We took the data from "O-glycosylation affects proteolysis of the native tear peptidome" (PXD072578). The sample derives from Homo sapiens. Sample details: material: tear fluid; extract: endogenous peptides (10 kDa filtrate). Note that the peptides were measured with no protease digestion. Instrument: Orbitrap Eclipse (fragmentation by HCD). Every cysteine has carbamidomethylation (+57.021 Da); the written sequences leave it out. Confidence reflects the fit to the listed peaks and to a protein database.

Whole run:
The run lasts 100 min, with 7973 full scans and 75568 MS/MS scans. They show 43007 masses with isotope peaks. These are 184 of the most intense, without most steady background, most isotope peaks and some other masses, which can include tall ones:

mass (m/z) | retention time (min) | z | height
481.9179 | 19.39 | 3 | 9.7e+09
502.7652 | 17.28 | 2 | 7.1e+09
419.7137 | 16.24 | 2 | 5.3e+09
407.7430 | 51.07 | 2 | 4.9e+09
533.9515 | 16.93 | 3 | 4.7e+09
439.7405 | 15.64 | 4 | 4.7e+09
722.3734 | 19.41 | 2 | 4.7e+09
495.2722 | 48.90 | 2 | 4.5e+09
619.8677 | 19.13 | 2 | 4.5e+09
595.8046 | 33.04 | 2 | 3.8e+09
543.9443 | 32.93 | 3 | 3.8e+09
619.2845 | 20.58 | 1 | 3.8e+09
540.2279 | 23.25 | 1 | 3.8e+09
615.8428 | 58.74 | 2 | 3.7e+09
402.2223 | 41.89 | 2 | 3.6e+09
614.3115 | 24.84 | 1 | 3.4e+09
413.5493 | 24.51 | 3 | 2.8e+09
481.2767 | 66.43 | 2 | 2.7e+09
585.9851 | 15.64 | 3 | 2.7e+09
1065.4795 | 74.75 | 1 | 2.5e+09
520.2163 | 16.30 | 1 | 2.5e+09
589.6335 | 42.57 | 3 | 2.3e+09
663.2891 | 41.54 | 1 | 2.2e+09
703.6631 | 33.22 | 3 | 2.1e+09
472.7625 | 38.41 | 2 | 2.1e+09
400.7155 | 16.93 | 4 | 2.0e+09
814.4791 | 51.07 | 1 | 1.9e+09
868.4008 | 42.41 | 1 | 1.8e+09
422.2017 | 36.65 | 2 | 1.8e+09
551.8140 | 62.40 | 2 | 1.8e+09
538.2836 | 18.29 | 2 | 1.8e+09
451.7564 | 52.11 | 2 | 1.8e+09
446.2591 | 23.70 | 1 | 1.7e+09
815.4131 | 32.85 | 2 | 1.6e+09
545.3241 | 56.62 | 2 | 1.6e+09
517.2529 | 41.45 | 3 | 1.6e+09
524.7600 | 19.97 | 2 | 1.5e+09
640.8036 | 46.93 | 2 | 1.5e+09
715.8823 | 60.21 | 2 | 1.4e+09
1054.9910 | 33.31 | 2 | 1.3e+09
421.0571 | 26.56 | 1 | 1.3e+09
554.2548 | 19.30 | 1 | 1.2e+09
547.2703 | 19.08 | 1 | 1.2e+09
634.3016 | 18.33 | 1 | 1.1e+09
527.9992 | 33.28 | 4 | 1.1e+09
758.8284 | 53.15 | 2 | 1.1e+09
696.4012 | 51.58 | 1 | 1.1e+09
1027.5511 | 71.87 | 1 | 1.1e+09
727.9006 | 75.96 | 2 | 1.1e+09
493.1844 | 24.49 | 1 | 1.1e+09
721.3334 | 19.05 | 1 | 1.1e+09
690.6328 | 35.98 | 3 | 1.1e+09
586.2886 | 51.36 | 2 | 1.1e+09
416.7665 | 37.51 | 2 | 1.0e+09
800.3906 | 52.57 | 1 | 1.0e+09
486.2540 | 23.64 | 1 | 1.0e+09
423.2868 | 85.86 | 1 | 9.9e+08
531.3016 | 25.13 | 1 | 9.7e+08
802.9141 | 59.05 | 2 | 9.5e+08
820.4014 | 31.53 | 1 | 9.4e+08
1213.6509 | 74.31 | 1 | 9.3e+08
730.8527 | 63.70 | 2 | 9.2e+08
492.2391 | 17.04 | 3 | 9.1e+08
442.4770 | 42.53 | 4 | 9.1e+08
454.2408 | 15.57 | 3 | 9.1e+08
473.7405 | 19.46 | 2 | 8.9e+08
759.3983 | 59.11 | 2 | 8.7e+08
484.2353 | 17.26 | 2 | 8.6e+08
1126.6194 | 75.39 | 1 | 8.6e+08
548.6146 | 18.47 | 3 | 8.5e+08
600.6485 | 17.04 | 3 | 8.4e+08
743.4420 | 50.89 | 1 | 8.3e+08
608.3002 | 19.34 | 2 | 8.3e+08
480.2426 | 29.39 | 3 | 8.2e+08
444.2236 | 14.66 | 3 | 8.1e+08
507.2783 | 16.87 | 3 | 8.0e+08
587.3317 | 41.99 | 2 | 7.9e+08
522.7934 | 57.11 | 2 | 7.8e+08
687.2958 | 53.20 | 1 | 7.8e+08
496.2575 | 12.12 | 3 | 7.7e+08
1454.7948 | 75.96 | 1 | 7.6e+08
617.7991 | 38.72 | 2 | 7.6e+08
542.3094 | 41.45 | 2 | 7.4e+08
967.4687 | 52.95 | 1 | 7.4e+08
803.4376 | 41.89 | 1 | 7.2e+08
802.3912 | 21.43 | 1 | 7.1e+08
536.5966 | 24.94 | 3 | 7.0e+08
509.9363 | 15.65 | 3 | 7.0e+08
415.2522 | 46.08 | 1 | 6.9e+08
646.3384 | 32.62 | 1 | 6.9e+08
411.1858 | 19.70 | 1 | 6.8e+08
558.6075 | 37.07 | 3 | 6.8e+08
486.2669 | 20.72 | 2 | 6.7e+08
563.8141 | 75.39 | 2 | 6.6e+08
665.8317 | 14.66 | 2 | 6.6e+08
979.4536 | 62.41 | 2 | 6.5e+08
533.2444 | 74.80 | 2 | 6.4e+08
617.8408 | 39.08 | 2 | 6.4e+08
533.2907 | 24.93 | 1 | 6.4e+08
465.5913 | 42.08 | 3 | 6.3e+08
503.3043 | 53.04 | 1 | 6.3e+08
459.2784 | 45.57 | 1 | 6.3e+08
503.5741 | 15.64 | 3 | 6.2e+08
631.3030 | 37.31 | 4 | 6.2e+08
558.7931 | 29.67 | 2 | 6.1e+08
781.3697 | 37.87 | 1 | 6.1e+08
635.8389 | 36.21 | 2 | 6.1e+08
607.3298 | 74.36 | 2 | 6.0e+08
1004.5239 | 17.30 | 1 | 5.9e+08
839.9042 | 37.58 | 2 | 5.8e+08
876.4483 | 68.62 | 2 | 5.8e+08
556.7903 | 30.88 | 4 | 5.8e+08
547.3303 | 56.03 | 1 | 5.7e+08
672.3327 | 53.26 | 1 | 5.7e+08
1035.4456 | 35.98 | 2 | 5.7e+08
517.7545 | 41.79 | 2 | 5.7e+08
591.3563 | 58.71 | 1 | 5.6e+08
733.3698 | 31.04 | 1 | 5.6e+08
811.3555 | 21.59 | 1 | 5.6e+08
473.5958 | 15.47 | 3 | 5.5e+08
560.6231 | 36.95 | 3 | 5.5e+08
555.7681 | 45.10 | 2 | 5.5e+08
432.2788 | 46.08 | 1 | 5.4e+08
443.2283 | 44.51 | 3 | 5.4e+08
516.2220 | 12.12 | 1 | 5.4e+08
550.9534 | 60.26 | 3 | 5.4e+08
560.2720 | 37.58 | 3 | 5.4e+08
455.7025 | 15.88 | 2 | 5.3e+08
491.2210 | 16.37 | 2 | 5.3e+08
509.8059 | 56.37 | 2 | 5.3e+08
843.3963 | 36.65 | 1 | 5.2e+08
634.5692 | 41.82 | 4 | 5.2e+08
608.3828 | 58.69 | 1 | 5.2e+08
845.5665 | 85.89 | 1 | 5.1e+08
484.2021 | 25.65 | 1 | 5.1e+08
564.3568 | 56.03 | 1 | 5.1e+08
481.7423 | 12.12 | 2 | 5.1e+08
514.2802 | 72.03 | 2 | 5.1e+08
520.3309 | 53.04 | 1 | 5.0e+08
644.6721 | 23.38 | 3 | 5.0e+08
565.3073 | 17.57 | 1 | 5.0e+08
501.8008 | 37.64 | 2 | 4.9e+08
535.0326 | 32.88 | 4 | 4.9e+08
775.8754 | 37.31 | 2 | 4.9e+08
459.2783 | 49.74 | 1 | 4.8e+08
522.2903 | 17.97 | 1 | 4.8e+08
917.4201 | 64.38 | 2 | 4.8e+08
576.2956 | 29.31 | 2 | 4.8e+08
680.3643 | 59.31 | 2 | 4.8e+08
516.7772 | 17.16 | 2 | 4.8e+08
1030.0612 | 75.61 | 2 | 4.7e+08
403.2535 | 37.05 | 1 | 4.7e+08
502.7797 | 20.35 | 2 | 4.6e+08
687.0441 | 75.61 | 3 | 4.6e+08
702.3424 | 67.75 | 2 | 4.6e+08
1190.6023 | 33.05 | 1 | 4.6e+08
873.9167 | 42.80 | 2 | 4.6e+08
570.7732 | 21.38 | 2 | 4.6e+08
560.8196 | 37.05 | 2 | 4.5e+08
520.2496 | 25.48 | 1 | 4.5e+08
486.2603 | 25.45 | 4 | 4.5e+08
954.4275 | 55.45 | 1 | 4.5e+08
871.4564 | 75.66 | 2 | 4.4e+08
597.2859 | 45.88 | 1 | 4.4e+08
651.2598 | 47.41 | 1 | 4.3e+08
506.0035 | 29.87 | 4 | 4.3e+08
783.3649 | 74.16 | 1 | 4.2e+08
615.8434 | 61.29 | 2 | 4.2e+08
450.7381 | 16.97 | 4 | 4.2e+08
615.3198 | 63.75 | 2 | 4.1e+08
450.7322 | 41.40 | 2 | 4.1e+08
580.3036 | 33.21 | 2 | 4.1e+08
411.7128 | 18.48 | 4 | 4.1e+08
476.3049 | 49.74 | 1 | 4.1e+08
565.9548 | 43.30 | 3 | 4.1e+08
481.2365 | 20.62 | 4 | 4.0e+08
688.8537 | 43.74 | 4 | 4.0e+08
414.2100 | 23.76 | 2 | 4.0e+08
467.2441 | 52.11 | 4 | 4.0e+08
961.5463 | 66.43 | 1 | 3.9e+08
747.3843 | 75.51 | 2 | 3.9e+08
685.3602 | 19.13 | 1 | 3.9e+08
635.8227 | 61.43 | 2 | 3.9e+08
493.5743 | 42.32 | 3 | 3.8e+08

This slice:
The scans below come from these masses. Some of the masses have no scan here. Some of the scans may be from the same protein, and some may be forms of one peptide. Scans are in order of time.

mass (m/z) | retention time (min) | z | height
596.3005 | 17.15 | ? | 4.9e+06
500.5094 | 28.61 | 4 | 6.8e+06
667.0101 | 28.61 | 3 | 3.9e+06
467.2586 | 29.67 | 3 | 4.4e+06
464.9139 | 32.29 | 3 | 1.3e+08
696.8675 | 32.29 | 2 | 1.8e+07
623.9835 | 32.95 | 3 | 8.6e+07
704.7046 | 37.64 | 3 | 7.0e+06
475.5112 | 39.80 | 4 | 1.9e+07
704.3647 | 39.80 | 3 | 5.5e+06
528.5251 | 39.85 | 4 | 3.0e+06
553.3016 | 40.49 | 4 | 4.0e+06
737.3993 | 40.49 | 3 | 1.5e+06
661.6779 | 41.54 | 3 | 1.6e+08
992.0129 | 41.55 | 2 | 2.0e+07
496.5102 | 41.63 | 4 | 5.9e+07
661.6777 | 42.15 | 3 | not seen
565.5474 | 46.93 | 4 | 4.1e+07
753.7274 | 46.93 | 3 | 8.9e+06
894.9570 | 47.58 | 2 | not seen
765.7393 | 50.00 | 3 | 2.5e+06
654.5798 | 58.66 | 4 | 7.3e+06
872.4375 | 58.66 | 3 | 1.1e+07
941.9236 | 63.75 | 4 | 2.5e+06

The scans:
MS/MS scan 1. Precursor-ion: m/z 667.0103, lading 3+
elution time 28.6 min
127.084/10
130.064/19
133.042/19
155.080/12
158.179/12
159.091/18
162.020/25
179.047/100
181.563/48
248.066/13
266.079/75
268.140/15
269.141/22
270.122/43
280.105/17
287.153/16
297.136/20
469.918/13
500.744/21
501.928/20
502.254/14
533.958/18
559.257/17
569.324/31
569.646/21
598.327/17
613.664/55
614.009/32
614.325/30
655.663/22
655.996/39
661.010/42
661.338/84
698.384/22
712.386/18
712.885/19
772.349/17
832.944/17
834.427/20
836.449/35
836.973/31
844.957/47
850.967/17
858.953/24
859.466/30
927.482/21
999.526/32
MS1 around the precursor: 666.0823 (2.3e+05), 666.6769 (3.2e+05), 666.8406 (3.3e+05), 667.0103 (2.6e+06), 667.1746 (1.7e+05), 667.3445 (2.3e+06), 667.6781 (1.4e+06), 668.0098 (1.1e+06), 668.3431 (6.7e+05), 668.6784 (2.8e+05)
Rank 1: QWQRNMRKVRGPPVSC [0.90]
From: Lactotransferrin (LTF, P02788)
Matched peaks: 127.084 internal GP-CO | 133.042 imm C(cam) | 155.080 internal GP | 159.091 imm W | 179.047 y1 | 248.066 y2-H2O | 266.079 y2 | 297.136 b2-H2O | 500.744 b7^2+ | 614.325 b9^2+ | 661.338 p-NH3^3+ | 834.427 y14-NH3^2+ | 858.953 b14-NH3^2+ | 999.526 y9

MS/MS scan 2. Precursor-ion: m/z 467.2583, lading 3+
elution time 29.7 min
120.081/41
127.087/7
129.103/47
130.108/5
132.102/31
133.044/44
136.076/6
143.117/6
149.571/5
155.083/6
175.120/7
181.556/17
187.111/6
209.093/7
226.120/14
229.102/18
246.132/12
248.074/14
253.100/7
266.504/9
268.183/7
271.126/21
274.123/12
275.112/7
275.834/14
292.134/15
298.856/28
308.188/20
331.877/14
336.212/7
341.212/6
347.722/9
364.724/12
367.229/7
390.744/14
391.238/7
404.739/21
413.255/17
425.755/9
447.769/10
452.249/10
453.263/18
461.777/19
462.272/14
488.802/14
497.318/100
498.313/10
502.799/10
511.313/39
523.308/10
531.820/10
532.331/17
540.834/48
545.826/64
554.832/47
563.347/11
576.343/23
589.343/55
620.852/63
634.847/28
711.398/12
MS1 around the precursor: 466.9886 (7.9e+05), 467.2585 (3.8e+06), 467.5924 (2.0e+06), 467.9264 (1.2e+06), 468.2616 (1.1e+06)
Rank 1: MRKVRGPPVSCI [0.99]
From: Lactotransferrin (LTF, P02788)
Matched peaks: 132.102 y1 | 133.044 imm C(cam) | 271.126 b2-NH3 | 274.123 y2-H2O | 292.134 y2 | 336.212 b5^2+ | 364.724 b6^2+ | 404.739 b7-NH3^2+ | 413.255 b7^2+ | 453.263 b8-NH3^2+ | 461.777 b8^2+ | 502.799 b9-NH3^2+ | 511.313 b9^2+ | 545.826 b10-H2O^2+ | 554.832 b10^2+ | 634.847 b11^2+ | 711.398 b6-NH3

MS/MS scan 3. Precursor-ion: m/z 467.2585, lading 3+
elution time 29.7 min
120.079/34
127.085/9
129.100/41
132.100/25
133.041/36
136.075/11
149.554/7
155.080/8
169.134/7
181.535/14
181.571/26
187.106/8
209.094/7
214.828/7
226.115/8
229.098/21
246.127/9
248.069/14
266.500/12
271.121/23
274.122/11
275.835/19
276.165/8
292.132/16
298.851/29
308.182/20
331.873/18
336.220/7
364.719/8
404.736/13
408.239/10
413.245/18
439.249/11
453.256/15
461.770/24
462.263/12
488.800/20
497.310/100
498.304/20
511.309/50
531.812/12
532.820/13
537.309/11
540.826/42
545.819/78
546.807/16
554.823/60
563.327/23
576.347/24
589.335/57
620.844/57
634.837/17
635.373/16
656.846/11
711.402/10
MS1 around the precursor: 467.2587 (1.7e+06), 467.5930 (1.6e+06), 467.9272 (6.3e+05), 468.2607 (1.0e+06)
The same precursor as scan 2 and at about the same time. Recurring here: scan 2's b6^2+, b7^2+, b8^2+, b9^2+, b10^2+, b11^2+, y1 and y2.
Rank 1: MRKVRGPPVSCI [0.99]
From: Lactotransferrin (LTF, P02788)
Matched peaks: 132.100 y1 | 133.041 imm C(cam) | 271.121 b2-NH3 | 274.122 y2-H2O | 292.132 y2 | 364.719 b6^2+ | 404.736 b7-NH3^2+ | 413.245 b7^2+ | 453.256 b8-NH3^2+ | 461.770 b8^2+ | 511.309 b9^2+ | 545.819 b10-H2O^2+ | 554.823 b10^2+ | 634.837 b11^2+ | 711.402 b6-NH3

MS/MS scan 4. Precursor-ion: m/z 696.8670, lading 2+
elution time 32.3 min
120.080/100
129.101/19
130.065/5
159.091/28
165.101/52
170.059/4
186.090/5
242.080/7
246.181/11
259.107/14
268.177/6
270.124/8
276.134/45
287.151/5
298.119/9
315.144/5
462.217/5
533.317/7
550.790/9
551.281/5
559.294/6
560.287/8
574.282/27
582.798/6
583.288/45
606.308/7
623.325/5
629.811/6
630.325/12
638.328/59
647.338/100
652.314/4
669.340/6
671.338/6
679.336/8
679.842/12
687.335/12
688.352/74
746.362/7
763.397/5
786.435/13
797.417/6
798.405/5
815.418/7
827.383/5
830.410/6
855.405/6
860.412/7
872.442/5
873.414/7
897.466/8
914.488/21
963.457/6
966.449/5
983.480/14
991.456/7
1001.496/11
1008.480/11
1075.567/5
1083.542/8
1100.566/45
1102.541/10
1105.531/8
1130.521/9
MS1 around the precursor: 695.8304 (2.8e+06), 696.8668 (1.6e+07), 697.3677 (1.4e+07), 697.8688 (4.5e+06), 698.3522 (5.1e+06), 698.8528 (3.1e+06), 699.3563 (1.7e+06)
Rank 1: FQWQRNMRKV [0.99]
From: Lactotransferrin (LTF, P02788)
Matched peaks: 120.080 imm F | 159.091 imm W | 246.181 y2 | 259.107 b2-NH3 | 276.134 b2 | 287.151 internal QW-CO | 315.144 internal QW | 462.217 b3 | 533.317 y4 | 550.790 y8-NH3^2+ | 574.282 b8^2+ | 623.325 y9^2+ | 629.811 b9-NH3^2+ | 638.328 b9^2+ | 688.352 p-NH3^2+ | 746.362 b5 | 786.435 y6-NH3 | 860.412 b6 | 914.488 y7-NH3 | 963.457 a7 | 991.456 b7 | 1100.566 y8-NH3 | 1130.521 b8-NH3

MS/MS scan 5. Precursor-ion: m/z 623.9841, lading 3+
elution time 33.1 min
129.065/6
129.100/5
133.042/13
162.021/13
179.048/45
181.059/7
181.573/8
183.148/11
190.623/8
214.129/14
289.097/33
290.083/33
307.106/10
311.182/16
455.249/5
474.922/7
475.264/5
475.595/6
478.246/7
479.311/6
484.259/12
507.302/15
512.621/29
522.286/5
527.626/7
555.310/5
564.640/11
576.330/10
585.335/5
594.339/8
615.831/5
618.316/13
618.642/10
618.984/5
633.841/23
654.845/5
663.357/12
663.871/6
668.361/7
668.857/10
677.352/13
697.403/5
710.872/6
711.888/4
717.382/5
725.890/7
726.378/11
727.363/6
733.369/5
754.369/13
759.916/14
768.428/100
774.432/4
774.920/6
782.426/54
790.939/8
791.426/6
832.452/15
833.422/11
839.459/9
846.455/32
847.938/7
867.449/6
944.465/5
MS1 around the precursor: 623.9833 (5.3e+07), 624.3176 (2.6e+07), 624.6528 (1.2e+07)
Rank 1: RGPPVSCIKRDSPIQC [0.99]
From: Lactotransferrin (LTF, P02788)
Matched peaks: 133.042 imm C(cam) | 179.048 y1 | 214.129 b2 | 289.097 y2-H2O | 290.083 y2-NH3 | 307.106 y2 | 311.182 b3 | 479.311 a5 | 507.302 b5 | 576.330 b10^2+ | 594.339 b6 | 618.316 p-NH3^3+ | 633.841 b11^2+ | 668.361 b12-H2O^2+ | 668.857 b12-H2O^2+ isotope | 677.352 b12^2+ | 717.382 b13-NH3^2+ | 725.890 b13^2+ | 754.369 b7 | 782.426 b14^2+ | 839.459 a8 | 846.455 b15^2+ | 867.449 b8

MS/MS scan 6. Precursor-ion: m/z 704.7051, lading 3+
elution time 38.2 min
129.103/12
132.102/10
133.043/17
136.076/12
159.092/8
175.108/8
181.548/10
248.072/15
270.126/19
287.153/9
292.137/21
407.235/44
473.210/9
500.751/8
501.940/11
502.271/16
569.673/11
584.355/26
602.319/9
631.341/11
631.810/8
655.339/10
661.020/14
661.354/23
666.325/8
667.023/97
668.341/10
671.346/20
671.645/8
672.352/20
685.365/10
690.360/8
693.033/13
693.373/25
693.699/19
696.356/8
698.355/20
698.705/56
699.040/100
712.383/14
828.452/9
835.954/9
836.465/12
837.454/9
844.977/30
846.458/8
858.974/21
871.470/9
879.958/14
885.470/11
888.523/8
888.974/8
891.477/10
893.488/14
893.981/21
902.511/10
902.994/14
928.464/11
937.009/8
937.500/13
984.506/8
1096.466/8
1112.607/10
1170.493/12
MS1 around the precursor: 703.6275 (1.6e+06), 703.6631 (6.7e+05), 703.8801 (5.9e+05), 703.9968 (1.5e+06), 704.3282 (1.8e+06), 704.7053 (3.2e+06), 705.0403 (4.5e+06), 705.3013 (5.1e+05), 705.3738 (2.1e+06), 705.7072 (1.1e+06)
Relative to scan 1, the neutral mass is about 113.08 Da heavier. Recurring here: scan 1's b7^2+. Shifted by that mass: that scan's y1 to 292.137 (y2 here), y9 to 1112.607 (y10 here).
Rank 1: QWQRNMRKVRGPPVSCI [0.90]
From: Lactotransferrin (LTF, P02788)
Matched peaks: 132.102 y1 | 133.043 imm C(cam) | 159.092 imm W | 287.153 a2 | 292.137 y2 | 500.751 b7^2+ | 672.352 y6 | 698.705 p-H2O^3+ | 699.040 p-NH3^3+ | 712.383 b11-NH3^2+ | 858.974 b14-NH3^2+ | 885.470 y8 | 1112.607 y10

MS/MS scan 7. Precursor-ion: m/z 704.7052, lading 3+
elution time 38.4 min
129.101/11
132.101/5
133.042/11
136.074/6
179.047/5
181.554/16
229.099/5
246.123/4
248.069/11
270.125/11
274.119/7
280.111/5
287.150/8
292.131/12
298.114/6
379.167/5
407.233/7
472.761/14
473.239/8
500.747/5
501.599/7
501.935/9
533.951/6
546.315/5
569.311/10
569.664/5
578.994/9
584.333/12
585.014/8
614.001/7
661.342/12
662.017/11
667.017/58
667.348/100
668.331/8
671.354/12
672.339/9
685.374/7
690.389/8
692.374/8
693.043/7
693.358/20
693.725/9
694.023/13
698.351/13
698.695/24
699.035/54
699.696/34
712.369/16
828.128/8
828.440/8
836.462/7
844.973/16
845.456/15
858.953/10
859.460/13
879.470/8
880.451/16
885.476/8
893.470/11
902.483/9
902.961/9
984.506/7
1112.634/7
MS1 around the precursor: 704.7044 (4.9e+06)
Same precursor as scan 6 and at about the same time. Recurring here: scan 6's b7^2+, y1, y2, y6 and y8.
Rank 1: QWQRNMRKVRGPPVSCI [0.90]
From: Lactotransferrin (LTF, P02788)
Matched peaks: 132.101 y1 | 133.042 imm C(cam) | 287.150 a2 | 292.131 y2 | 298.114 b2-NH3 | 379.167 y3 | 500.747 b7^2+ | 662.017 y16^3+ | 672.339 y6 | 692.374 b10^2+ | 698.695 p-H2O^3+ | 699.035 p-NH3^3+ | 712.369 b11-NH3^2+ | 858.953 b14-NH3^2+ | 859.460 b14-NH3^2+ isotope | 885.476 y8 | 902.483 b15-NH3^2+ | 1112.634 y10

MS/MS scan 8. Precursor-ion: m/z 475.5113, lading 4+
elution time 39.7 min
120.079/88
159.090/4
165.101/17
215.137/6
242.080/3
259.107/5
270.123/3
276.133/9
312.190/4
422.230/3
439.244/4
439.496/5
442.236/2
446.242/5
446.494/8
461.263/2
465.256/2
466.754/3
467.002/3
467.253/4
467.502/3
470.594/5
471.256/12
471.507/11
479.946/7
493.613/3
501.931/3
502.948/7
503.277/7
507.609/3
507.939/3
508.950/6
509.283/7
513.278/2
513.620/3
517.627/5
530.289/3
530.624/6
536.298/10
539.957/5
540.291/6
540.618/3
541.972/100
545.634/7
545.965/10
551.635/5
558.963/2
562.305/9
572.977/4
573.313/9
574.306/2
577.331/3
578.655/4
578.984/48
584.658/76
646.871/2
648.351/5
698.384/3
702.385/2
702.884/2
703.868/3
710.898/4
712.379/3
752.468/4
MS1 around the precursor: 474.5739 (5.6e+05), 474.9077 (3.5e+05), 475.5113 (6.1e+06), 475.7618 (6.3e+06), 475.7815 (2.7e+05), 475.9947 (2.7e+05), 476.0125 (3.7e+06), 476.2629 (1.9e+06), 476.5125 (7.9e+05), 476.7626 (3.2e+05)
Rank 1: FQWQRNMRKVRGPPV [0.99]
From: Lactotransferrin (LTF, P02788)
Matched peaks: 120.079 imm F | 159.090 imm W | 215.137 y2 | 259.107 b2-NH3 | 276.133 b2 | 312.190 y3 | 471.256 p-NH3^4+ | 471.507 p-NH3^4+ isotope | 479.946 y12^3+ | 541.972 y13^3+ | 562.305 b13^3+ | 577.331 y10^2+ | 584.658 y14^3+ | 646.871 y11-NH3^2+ | 710.898 y12-NH3^2+ | 752.468 y7

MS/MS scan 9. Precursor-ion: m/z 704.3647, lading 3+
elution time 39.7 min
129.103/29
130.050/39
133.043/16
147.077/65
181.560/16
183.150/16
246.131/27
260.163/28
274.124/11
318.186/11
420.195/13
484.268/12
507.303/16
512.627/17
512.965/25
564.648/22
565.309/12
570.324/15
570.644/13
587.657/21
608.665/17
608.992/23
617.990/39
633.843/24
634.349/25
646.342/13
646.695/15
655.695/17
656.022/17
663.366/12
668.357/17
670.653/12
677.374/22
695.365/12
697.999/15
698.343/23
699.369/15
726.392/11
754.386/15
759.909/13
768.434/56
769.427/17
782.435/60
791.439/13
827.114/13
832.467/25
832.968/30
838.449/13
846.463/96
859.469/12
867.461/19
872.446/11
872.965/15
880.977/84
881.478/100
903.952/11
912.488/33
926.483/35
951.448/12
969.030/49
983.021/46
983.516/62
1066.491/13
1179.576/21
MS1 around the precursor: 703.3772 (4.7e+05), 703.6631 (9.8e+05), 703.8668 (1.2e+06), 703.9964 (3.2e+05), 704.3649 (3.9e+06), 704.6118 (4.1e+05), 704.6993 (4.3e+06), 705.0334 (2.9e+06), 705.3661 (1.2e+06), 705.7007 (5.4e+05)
Relative to scan 5, this peptide measures about 241.14 Da heavier. Recurring here: scan 5's b5, b7, b8, b11^2+, b14^2+ and b15^2+. Moved by the same mass: that scan's y1 to 420.195 (y3 here).
Rank 1: RGPPVSCIKRDSPIQCIQ [0.90]
From: Lactotransferrin (LTF, P02788)
Matched peaks: 130.050 y1-NH3 | 133.043 imm C(cam) | 147.077 y1 | 260.163 y2 | 420.195 y3 | 507.303 b5 | 633.843 b11^2+ | 634.349 b11^2+ isotope | 668.357 b12-H2O^2+ | 677.374 b12^2+ | 754.386 b7 | 782.435 b14^2+ | 846.463 b15^2+ | 867.461 b8 | 926.483 b16^2+ | 983.021 b17^2+ | 983.516 b17^2+ isotope

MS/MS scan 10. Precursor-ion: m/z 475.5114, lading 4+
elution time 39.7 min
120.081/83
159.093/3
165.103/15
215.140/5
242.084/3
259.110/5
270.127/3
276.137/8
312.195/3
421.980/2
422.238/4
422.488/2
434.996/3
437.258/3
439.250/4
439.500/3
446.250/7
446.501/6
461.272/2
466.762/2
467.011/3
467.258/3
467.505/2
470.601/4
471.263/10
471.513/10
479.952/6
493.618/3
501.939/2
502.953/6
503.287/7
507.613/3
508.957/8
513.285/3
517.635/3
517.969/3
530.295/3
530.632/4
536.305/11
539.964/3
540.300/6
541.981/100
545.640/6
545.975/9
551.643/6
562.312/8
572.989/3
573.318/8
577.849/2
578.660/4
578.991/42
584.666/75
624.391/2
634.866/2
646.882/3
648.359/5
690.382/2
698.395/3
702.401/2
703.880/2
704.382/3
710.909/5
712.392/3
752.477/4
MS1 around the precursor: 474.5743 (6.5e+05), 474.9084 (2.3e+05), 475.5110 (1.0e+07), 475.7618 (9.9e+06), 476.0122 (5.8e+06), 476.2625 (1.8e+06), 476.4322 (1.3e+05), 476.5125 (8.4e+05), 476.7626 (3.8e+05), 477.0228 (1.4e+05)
The same precursor as scan 8 and at about the same time. The peaks in common include that scan's b2, b13^3+, y2, y3, y7, y12^3+, y13^3+ and y14^3+.
Rank 1: FQWQRNMRKVRGPPV [0.99]
From: Lactotransferrin (LTF, P02788)
Matched peaks: 120.081 imm F | 159.093 imm W | 215.140 y2 | 259.110 b2-NH3 | 276.137 b2 | 312.195 y3 | 437.258 y11^3+ | 471.263 p-NH3^4+ | 471.513 p-NH3^4+ isotope | 479.952 y12^3+ | 530.295 internal NMRK | 541.981 y13^3+ | 562.312 b13^3+ | 584.666 y14^3+ | 624.391 y6 | 646.882 y11-NH3^2+ | 710.909 y12-NH3^2+ | 752.477 y7

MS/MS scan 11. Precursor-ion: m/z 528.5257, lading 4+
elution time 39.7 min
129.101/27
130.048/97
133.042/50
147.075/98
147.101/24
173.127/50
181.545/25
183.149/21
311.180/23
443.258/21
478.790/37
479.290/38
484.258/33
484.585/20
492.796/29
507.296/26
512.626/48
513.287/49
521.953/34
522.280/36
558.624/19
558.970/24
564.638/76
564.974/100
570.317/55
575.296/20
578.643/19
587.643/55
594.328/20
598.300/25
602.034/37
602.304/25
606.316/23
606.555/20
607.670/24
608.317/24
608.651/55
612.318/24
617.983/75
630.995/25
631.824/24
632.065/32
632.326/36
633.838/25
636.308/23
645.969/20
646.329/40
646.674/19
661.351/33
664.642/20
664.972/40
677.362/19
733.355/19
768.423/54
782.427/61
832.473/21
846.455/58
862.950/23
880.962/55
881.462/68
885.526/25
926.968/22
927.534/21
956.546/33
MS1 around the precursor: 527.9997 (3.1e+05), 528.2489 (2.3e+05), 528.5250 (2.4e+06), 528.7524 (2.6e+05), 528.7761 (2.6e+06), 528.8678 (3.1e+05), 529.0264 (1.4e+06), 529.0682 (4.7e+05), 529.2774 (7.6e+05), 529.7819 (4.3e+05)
The same neutral mass as scan 9, at another charge and at about the same time. Recurring here: that scan's b5, b11^2+, b12^2+, b14^2+, b15^2+ and y1.
Rank 1: RGPPVSCIKRDSPIQCIQ [0.99]
From: Lactotransferrin (LTF, P02788)
Matched peaks: 130.048 y1-NH3 | 133.042 imm C(cam) | 147.075 y1 | 311.180 b3 | 484.258 b13^3+ | 507.296 b5 | 521.953 b14^3+ | 564.638 b15^3+ | 564.974 b15^3+ isotope | 594.328 b6 | 612.318 internal PIQCI | 617.983 b16^3+ | 633.838 b11^2+ | 677.362 b12^2+ | 782.427 b14^2+ | 846.455 b15^2+

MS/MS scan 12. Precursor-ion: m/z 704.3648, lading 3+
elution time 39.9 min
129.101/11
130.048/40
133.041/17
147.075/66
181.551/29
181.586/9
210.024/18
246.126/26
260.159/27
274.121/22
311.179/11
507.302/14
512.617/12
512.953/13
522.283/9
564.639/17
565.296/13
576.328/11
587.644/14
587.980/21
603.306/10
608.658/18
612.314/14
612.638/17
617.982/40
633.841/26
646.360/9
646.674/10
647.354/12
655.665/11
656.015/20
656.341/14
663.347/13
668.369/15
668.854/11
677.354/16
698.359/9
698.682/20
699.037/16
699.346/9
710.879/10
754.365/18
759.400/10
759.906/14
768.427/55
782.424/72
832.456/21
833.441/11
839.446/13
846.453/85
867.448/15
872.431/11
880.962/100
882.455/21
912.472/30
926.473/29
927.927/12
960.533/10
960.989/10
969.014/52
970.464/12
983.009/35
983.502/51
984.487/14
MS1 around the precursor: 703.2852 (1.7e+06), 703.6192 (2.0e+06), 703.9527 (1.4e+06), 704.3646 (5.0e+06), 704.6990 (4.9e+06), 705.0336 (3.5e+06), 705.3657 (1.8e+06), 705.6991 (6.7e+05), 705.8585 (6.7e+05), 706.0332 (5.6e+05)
The same precursor as scan 9 and at about the same time. Shared peaks include scan 9's b8, b11^2+, b14^2+, b15^2+, b16^2+, b17^2+, y1 and y2.
Rank 1: RGPPVSCIKRDSPIQCIQ [0.99]
From: Lactotransferrin (LTF, P02788)
Matched peaks: 130.048 y1-NH3 | 133.041 imm C(cam) | 147.075 y1 | 260.159 y2 | 311.179 b3 | 507.302 b5 | 576.328 b10^2+ | 612.314 internal PIQCI | 633.841 b11^2+ | 677.354 b12^2+ | 698.359 p-H2O^3+ | 698.682 p-NH3^3+ | 754.365 b7 | 782.424 b14^2+ | 846.453 b15^2+ | 867.448 b8 | 926.473 b16^2+ | 983.009 b17^2+

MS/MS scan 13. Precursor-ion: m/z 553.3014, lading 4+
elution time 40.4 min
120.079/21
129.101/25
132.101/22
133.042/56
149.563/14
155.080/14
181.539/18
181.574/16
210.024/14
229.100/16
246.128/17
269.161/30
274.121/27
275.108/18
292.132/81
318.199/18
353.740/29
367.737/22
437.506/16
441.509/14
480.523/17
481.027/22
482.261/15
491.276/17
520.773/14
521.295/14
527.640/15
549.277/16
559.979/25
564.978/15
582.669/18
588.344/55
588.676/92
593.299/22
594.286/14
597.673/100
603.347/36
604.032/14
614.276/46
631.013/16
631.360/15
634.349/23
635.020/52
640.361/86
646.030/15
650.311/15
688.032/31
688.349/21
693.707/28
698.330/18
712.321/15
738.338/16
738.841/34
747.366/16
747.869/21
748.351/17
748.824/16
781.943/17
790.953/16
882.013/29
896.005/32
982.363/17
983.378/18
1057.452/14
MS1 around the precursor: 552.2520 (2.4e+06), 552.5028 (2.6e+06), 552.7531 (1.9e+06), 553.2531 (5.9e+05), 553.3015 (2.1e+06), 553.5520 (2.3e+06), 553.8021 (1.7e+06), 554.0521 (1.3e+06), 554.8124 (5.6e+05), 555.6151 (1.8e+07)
Rank 1: KVRGPPVSCIKRDSPIQCI [0.90]
From: Lactotransferrin (LTF, P02788)
Matched peaks: 132.101 y1 | 133.042 imm C(cam) | 274.121 y2-H2O | 292.132 y2 | 318.199 b6^2+ | 367.737 b7^2+ | 482.261 b9-H2O^2+ | 491.276 b9^2+ | 559.979 b15^3+ | 597.673 b16^3+ | 603.347 b11-NH3^2+ | 640.361 b17^3+ | 693.707 b18^3+ | 781.943 b14-H2O^2+ | 896.005 b16^2+

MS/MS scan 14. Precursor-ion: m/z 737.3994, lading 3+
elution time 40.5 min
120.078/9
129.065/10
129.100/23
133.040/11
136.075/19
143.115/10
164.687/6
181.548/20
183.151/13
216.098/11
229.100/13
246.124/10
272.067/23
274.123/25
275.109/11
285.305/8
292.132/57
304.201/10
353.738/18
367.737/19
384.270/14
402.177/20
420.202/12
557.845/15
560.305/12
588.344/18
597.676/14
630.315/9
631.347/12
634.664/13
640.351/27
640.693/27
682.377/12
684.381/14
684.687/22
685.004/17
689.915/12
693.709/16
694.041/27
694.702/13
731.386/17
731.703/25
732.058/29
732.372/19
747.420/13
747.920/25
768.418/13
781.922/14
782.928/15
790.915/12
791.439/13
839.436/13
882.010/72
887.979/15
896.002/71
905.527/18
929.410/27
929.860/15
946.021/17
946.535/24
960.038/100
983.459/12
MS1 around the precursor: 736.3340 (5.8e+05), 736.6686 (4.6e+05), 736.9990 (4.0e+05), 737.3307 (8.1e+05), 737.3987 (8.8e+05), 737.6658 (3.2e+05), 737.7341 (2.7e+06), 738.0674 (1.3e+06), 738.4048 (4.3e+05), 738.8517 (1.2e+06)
Same neutral mass as scan 13, at another charge and at about the same time. Recurring here: that scan's b7^2+, b16^2+ and y2.
Rank 1: KVRGPPVSCIKRDSPIQCI [0.90]
From: Lactotransferrin (LTF, P02788)
Matched peaks: 274.123 y2-H2O | 292.132 y2 | 367.737 b7^2+ | 384.270 b3 | 402.177 y3-H2O | 689.915 b12^2+ | 694.702 y18^3+ | 731.386 p-H2O^3+ | 747.420 b13^2+ | 781.922 b14-H2O^2+ | 896.002 b16^2+ | 960.038 b17^2+

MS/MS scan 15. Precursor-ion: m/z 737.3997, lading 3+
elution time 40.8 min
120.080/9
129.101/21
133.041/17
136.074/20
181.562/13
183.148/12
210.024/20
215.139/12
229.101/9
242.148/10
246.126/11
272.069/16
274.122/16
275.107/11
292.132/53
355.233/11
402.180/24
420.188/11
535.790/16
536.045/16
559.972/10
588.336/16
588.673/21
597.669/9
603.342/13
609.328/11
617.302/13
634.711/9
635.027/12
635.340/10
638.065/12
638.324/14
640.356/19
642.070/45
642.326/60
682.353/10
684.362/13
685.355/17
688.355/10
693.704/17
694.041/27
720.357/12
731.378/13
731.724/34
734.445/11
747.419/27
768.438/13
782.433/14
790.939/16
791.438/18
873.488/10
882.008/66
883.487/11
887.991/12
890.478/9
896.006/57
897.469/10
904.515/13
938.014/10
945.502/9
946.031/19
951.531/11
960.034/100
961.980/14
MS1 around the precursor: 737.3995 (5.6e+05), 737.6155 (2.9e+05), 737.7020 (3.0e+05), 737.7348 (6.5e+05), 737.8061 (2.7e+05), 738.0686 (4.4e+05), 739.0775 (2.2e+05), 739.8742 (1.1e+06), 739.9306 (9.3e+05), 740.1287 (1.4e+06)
Same precursor as scan 14 and at about the same time. Shared peaks include scan 14's b13^2+, b16^2+, b17^2+ and y2.
Rank 1: KVRGPPVSCIKRDSPIQCI [0.60]
From: Lactotransferrin (LTF, P02788), if the peptide is right
Matched peaks: 133.041 imm C(cam) | 274.122 y2-H2O | 292.132 y2 | 402.180 y3-H2O | 420.188 y3 | 603.342 b11-NH3^2+ | 731.724 p-NH3^3+ | 747.419 b13^2+ | 790.939 b14^2+ | 791.438 b14^2+ isotope | 896.006 b16^2+ | 960.034 b17^2+

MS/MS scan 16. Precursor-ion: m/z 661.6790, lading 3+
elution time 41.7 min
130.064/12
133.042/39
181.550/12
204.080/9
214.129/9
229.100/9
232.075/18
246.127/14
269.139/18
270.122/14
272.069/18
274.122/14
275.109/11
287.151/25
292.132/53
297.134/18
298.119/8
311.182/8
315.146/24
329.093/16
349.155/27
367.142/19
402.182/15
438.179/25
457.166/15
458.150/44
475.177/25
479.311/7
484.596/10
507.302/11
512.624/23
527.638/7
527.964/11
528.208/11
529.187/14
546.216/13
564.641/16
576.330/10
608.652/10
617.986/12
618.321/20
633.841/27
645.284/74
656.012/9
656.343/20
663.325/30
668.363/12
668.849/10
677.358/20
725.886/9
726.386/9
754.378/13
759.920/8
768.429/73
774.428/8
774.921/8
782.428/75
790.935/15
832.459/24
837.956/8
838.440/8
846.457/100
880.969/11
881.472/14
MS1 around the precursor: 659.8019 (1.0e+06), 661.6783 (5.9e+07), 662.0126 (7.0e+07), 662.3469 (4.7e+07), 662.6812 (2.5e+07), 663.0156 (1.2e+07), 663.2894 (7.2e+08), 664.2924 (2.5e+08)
Against scan 5, this peptide measures about 113.08 Da heavier. The peaks in common include that scan's b5, b7, b10^2+, b11^2+, b12^2+, b13^2+, b14^2+ and b15^2+. Shifted by that mass: that scan's y1 to 292.132 (y2 here).
Rank 1: RGPPVSCIKRDSPIQCI [0.99]
From: Lactotransferrin (LTF, P02788)
Matched peaks: 133.042 imm C(cam) | 214.129 b2 | 274.122 y2-H2O | 292.132 y2 | 311.182 b3 | 402.182 y3-H2O | 479.311 a5 | 507.302 b5 | 576.330 b10^2+ | 633.841 b11^2+ | 656.012 p-NH3^3+ | 668.849 b12-NH3^2+ | 677.358 b12^2+ | 725.886 b13^2+ | 726.386 b13^2+ isotope | 754.378 b7 | 782.428 b14^2+ | 846.457 b15^2+

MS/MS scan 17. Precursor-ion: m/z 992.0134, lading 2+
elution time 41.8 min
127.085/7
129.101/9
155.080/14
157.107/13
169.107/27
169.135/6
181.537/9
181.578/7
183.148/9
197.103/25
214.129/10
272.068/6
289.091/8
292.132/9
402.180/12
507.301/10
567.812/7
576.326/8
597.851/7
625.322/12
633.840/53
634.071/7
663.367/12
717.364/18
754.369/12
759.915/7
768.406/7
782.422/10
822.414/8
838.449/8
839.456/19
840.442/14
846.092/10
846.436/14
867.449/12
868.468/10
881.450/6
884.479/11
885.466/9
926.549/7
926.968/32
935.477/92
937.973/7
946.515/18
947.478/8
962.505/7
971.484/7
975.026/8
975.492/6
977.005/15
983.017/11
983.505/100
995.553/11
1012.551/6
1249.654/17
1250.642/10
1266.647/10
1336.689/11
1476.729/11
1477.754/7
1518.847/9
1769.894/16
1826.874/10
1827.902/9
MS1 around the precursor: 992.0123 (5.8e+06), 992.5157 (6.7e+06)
The same neutral mass as scan 16, at another charge and at about the same time. The peaks in common include scan 16's b2, b5, b7, b10^2+, b11^2+, b14^2+ and y2.
Rank 1: RGPPVSCIKRDSPIQCI [0.99]
From: Lactotransferrin (LTF, P02788)
Matched peaks: 127.085 internal GP-CO | 155.080 internal GP | 197.103 b2-NH3 | 214.129 b2 | 292.132 y2 | 402.180 y3-H2O | 507.301 b5 | 567.812 b10-NH3^2+ | 576.326 b10^2+ | 625.322 b11-NH3^2+ | 633.840 b11^2+ | 717.364 y6 | 754.369 b7 | 782.422 b14^2+ | 839.456 a8 | 867.449 b8 | 983.017 p-H2O^2+ | 983.505 p-NH3^2+ | 995.553 b9 | 1249.654 b11-NH3 | 1476.729 y12 | 1769.894 y15

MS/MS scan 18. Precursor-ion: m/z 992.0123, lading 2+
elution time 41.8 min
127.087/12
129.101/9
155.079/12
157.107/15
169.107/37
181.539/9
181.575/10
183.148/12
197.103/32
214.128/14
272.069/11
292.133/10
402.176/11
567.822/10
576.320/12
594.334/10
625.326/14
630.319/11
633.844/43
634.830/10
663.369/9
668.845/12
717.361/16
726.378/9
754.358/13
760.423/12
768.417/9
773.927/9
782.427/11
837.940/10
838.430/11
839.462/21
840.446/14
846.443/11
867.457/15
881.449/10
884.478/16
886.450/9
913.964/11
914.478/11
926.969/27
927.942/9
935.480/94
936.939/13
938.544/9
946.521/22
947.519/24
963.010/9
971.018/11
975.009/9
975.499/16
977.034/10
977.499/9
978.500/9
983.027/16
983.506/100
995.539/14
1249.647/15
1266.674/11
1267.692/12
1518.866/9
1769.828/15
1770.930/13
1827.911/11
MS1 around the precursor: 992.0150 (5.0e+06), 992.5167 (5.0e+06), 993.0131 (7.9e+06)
The same precursor as scan 17 and at about the same time. Recurring here: scan 17's b7, b8, b9, b10^2+, b11^2+, b14^2+, y2 and y6.
Rank 1: RGPPVSCIKRDSPIQCI [0.99]
From: Lactotransferrin (LTF, P02788)
Matched peaks: 127.087 internal GP-CO | 155.079 internal GP | 197.103 b2-NH3 | 214.128 b2 | 292.133 y2 | 402.176 y3-H2O | 567.822 b10-NH3^2+ | 576.320 b10^2+ | 594.334 b6 | 625.326 b11-NH3^2+ | 630.319 y5 | 633.844 b11^2+ | 668.845 b12-NH3^2+ | 717.361 y6 | 754.358 b7 | 773.927 b14-NH3^2+ | 782.427 b14^2+ | 837.940 b15-NH3^2+ | 846.443 b15^2+ | 867.457 b8 | 913.964 y16^2+ | 978.500 b9-NH3 | 983.027 p-H2O^2+ | 983.506 p-NH3^2+ | 995.539 b9 | 1249.647 b11-NH3 | 1266.674 b11

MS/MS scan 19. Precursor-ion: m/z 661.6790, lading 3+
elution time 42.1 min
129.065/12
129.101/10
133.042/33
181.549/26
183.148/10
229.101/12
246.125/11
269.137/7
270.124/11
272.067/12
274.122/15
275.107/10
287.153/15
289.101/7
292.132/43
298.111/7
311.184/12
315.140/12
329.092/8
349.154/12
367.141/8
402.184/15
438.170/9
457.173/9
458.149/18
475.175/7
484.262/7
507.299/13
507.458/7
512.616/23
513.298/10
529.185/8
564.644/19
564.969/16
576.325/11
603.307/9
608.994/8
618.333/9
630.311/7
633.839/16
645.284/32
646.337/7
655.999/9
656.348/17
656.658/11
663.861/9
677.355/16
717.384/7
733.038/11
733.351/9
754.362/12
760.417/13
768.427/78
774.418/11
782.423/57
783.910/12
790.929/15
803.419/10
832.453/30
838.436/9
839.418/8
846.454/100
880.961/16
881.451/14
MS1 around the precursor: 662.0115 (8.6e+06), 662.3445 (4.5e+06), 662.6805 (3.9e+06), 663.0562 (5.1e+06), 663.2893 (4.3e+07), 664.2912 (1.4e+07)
Same precursor as scan 16 and at about the same time. Recurring here: that scan's b5, b7, b10^2+, b11^2+, b12^2+, b14^2+, b15^2+ and y2.
Rank 1: RGPPVSCIKRDSPIQCI [0.99]
From: Lactotransferrin (LTF, P02788)
Matched peaks: 133.042 imm C(cam) | 274.122 y2-H2O | 292.132 y2 | 311.184 b3 | 507.299 b5 | 576.325 b10^2+ | 633.839 b11^2+ | 655.999 p-NH3^3+ | 677.355 b12^2+ | 754.362 b7 | 782.423 b14^2+ | 846.454 b15^2+

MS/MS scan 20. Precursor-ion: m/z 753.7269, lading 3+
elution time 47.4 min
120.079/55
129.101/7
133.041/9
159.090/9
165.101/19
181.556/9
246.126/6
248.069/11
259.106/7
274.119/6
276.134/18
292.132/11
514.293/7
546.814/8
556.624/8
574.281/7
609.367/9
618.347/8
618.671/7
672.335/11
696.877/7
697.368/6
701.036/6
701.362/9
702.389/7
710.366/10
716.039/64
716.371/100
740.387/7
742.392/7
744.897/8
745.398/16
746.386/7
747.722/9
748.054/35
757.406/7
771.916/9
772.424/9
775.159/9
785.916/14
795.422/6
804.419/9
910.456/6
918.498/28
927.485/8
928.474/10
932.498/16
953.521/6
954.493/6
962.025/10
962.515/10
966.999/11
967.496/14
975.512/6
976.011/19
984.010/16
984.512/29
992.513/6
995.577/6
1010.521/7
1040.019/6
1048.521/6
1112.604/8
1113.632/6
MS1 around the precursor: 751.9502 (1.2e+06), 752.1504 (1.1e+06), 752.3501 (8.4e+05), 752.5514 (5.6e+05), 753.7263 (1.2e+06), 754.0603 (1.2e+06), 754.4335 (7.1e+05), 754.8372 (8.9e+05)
Compared with scan 7, this peptide measures about 147.07 Da heavier. The peaks in common include scan 7's y2 and y6. Moved by the same mass, divided by the ion's charge: scan 7's b7^2+ to 574.281 (b8^2+ here).
Rank 1: FQWQRNMRKVRGPPVSCI [0.90]
From: Lactotransferrin (LTF, P02788)
Matched peaks: 120.079 imm F | 133.041 imm C(cam) | 159.090 imm W | 259.106 b2-NH3 | 274.119 y2-H2O | 276.134 b2 | 292.132 y2 | 574.281 b8^2+ | 672.335 y6 | 747.722 p-H2O^3+ | 748.054 p-NH3^3+ | 757.406 y13^2+ | 785.916 b12-NH3^2+ | 932.498 b15-NH3^2+ | 967.496 y9-NH3 | 975.512 b16-H2O^2+ | 976.011 b16-NH3^2+ | 984.010 y16-NH3^2+ | 984.512 y9 | 992.513 y16^2+ | 1112.604 y10

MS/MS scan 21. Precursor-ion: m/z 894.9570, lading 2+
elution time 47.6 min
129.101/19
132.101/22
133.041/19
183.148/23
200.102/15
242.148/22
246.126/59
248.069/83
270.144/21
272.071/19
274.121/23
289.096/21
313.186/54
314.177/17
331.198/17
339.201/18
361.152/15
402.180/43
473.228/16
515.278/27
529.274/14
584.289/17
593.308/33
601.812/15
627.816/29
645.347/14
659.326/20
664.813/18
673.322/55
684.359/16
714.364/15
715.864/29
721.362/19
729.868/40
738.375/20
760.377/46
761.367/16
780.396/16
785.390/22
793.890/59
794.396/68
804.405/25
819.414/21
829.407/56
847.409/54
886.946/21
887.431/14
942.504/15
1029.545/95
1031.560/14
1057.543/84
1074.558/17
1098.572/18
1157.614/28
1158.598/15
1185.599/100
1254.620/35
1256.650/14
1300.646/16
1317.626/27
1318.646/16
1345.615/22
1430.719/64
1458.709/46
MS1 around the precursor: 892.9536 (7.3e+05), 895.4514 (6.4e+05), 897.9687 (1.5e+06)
Rank 1: SCIKRDSPIQCIQAI [0.99]
From: Lactotransferrin (LTF, P02788)
Matched peaks: 132.101 y1 | 133.041 imm C(cam) | 200.102 internal QA | 242.148 internal IQ | 246.126 internal CI-CO | 248.069 b2 | 274.121 internal CI | 289.096 internal QC | 313.186 y3-H2O | 314.177 y3-NH3 | 331.198 y3 | 339.201 internal PIQ | 361.152 b3 | 402.180 internal IQC | 529.274 b9^2+ | 584.289 b10-H2O^2+ | 593.308 b10^2+ | 645.347 b5 | 664.813 b11-NH3^2+ | 673.322 b11^2+ | 729.868 b12^2+ | 760.377 b6 | 785.390 b13-NH3^2+ | 793.890 b13^2+ | 794.396 b13^2+ isotope | 819.414 a7 | 829.407 b14^2+ | 847.409 b7 | 942.504 y8 | 1029.545 y9 | 1057.543 b9 | 1185.599 b10 | 1300.646 y11 | 1345.615 b11 | 1430.719 a12 | 1458.709 b12

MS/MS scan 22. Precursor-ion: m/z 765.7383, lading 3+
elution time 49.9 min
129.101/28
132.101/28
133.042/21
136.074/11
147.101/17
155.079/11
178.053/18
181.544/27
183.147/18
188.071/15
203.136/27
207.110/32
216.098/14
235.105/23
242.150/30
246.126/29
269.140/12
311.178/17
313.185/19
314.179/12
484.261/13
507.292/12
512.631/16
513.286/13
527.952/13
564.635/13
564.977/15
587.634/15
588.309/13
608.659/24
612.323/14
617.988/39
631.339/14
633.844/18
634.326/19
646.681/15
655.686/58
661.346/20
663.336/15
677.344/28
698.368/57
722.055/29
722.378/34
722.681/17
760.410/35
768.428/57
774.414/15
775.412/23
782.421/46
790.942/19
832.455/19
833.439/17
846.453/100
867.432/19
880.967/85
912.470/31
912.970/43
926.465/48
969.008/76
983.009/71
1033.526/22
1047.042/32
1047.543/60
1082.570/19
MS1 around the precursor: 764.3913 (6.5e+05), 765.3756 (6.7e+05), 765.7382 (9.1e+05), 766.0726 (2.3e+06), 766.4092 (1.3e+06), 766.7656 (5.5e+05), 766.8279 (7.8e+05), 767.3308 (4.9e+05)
Relative to scan 11, this peptide measures about 184.12 Da heavier. Recurring here: scan 11's b3, b11^2+, b14^2+ and b15^2+.
Rank 1: RGPPVSCIKRDSPIQCIQAI [0.90]
From: Lactotransferrin (LTF, P02788)
Matched peaks: 132.101 y1 | 133.042 imm C(cam) | 203.136 y2 | 311.178 b3 | 313.185 y3-H2O | 633.844 b11^2+ | 677.344 b12^2+ | 782.421 b14^2+ | 846.453 b15^2+ | 926.465 b16^2+ | 983.009 b17^2+ | 1047.042 b18^2+ | 1047.543 b18^2+ isotope | 1082.570 b19^2+

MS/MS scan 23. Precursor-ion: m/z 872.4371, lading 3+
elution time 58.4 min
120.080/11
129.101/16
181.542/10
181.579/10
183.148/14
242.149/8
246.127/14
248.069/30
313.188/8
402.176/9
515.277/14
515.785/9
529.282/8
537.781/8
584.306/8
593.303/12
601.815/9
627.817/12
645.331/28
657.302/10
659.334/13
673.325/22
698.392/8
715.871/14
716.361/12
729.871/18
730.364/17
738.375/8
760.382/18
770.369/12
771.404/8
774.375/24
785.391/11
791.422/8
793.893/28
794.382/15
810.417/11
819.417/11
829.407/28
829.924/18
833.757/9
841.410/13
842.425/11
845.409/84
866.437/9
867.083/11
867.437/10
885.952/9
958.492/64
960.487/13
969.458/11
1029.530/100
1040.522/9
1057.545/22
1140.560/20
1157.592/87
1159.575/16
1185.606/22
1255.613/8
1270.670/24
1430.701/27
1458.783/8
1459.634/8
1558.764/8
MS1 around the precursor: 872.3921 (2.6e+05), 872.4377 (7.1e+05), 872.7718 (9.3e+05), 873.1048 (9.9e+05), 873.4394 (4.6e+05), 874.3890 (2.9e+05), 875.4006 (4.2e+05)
Compared with scan 21, this peptide measures about 826.39 Da heavier. The peaks in common include scan 21's b9, b9^2+, b10, b10^2+, b11^2+, b12^2+, b13^2+ and b14^2+. Shifted by that mass: that scan's y1 to 958.492 (y9 here), y3 to 1157.592 (y11 here).
Rank 1: SCIKRDSPIQCIQAIAENRADAV [0.99]
From: Lactotransferrin (LTF, P02788)
Matched peaks: 242.149 internal IQ | 248.069 b2 | 313.188 internal IQA | 515.277 y10^2+ | 529.282 b9^2+ | 584.306 b10-H2O^2+ | 593.303 b10^2+ | 645.331 y6 | 673.325 b11^2+ | 729.871 b12^2+ | 760.382 b6 | 774.375 y7 | 785.391 b13-NH3^2+ | 793.893 b13^2+ | 829.407 b14^2+ | 845.409 y8 | 866.437 p-H2O^3+ | 885.952 b15^2+ | 958.492 y9 | 1029.530 y10 | 1040.522 b9-NH3 | 1057.545 b9 | 1140.560 y11-NH3 | 1157.592 y11 | 1185.606 b10 | 1255.613 y22-H2O^2+ | 1270.670 y12 | 1430.701 y13 | 1558.764 y14

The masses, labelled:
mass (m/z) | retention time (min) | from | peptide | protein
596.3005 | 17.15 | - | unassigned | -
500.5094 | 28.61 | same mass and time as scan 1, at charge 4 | QWQRNMRKVRGPPVSC | LTF
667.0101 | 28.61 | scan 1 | QWQRNMRKVRGPPVSC | LTF
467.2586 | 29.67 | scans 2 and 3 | MRKVRGPPVSCI | LTF
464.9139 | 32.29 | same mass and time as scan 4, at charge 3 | FQWQRNMRKV | LTF
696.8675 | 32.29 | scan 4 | FQWQRNMRKV | LTF
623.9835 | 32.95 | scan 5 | RGPPVSCIKRDSPIQC | LTF
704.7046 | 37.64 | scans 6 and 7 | QWQRNMRKVRGPPVSCI | LTF
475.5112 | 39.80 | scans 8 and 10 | FQWQRNMRKVRGPPV | LTF
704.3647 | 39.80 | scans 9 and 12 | RGPPVSCIKRDSPIQCIQ | LTF
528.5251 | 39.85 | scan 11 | RGPPVSCIKRDSPIQCIQ | LTF
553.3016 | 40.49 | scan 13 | KVRGPPVSCIKRDSPIQCI | LTF
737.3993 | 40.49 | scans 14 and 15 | KVRGPPVSCIKRDSPIQCI | LTF
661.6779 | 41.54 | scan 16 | RGPPVSCIKRDSPIQCI | LTF
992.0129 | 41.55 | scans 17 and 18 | RGPPVSCIKRDSPIQCI | LTF
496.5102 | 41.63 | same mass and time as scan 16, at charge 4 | RGPPVSCIKRDSPIQCI | LTF
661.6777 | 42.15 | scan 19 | RGPPVSCIKRDSPIQCI | LTF
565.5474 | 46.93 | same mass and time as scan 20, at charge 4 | FQWQRNMRKVRGPPVSCI | LTF
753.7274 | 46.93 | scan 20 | FQWQRNMRKVRGPPVSCI | LTF
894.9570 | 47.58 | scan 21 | SCIKRDSPIQCIQAI | LTF
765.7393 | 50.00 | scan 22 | RGPPVSCIKRDSPIQCIQAI | LTF
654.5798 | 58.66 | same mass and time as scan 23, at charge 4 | SCIKRDSPIQCIQAIAENRADAV | LTF
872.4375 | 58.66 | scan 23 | SCIKRDSPIQCIQAIAENRADAV | LTF
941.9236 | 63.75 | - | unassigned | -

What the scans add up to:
- Scans 1, 2, 3, 4, 5, 6, 7, 8, 9, 10, 11, 12, 13, 14, 16, 17, 18, 19, 20, 21, 22 and 23: 13 peptides of Lactotransferrin (LTF, P02788). These scans cover residues 39-76 of its 710 residues. Scan 15 may belong here too.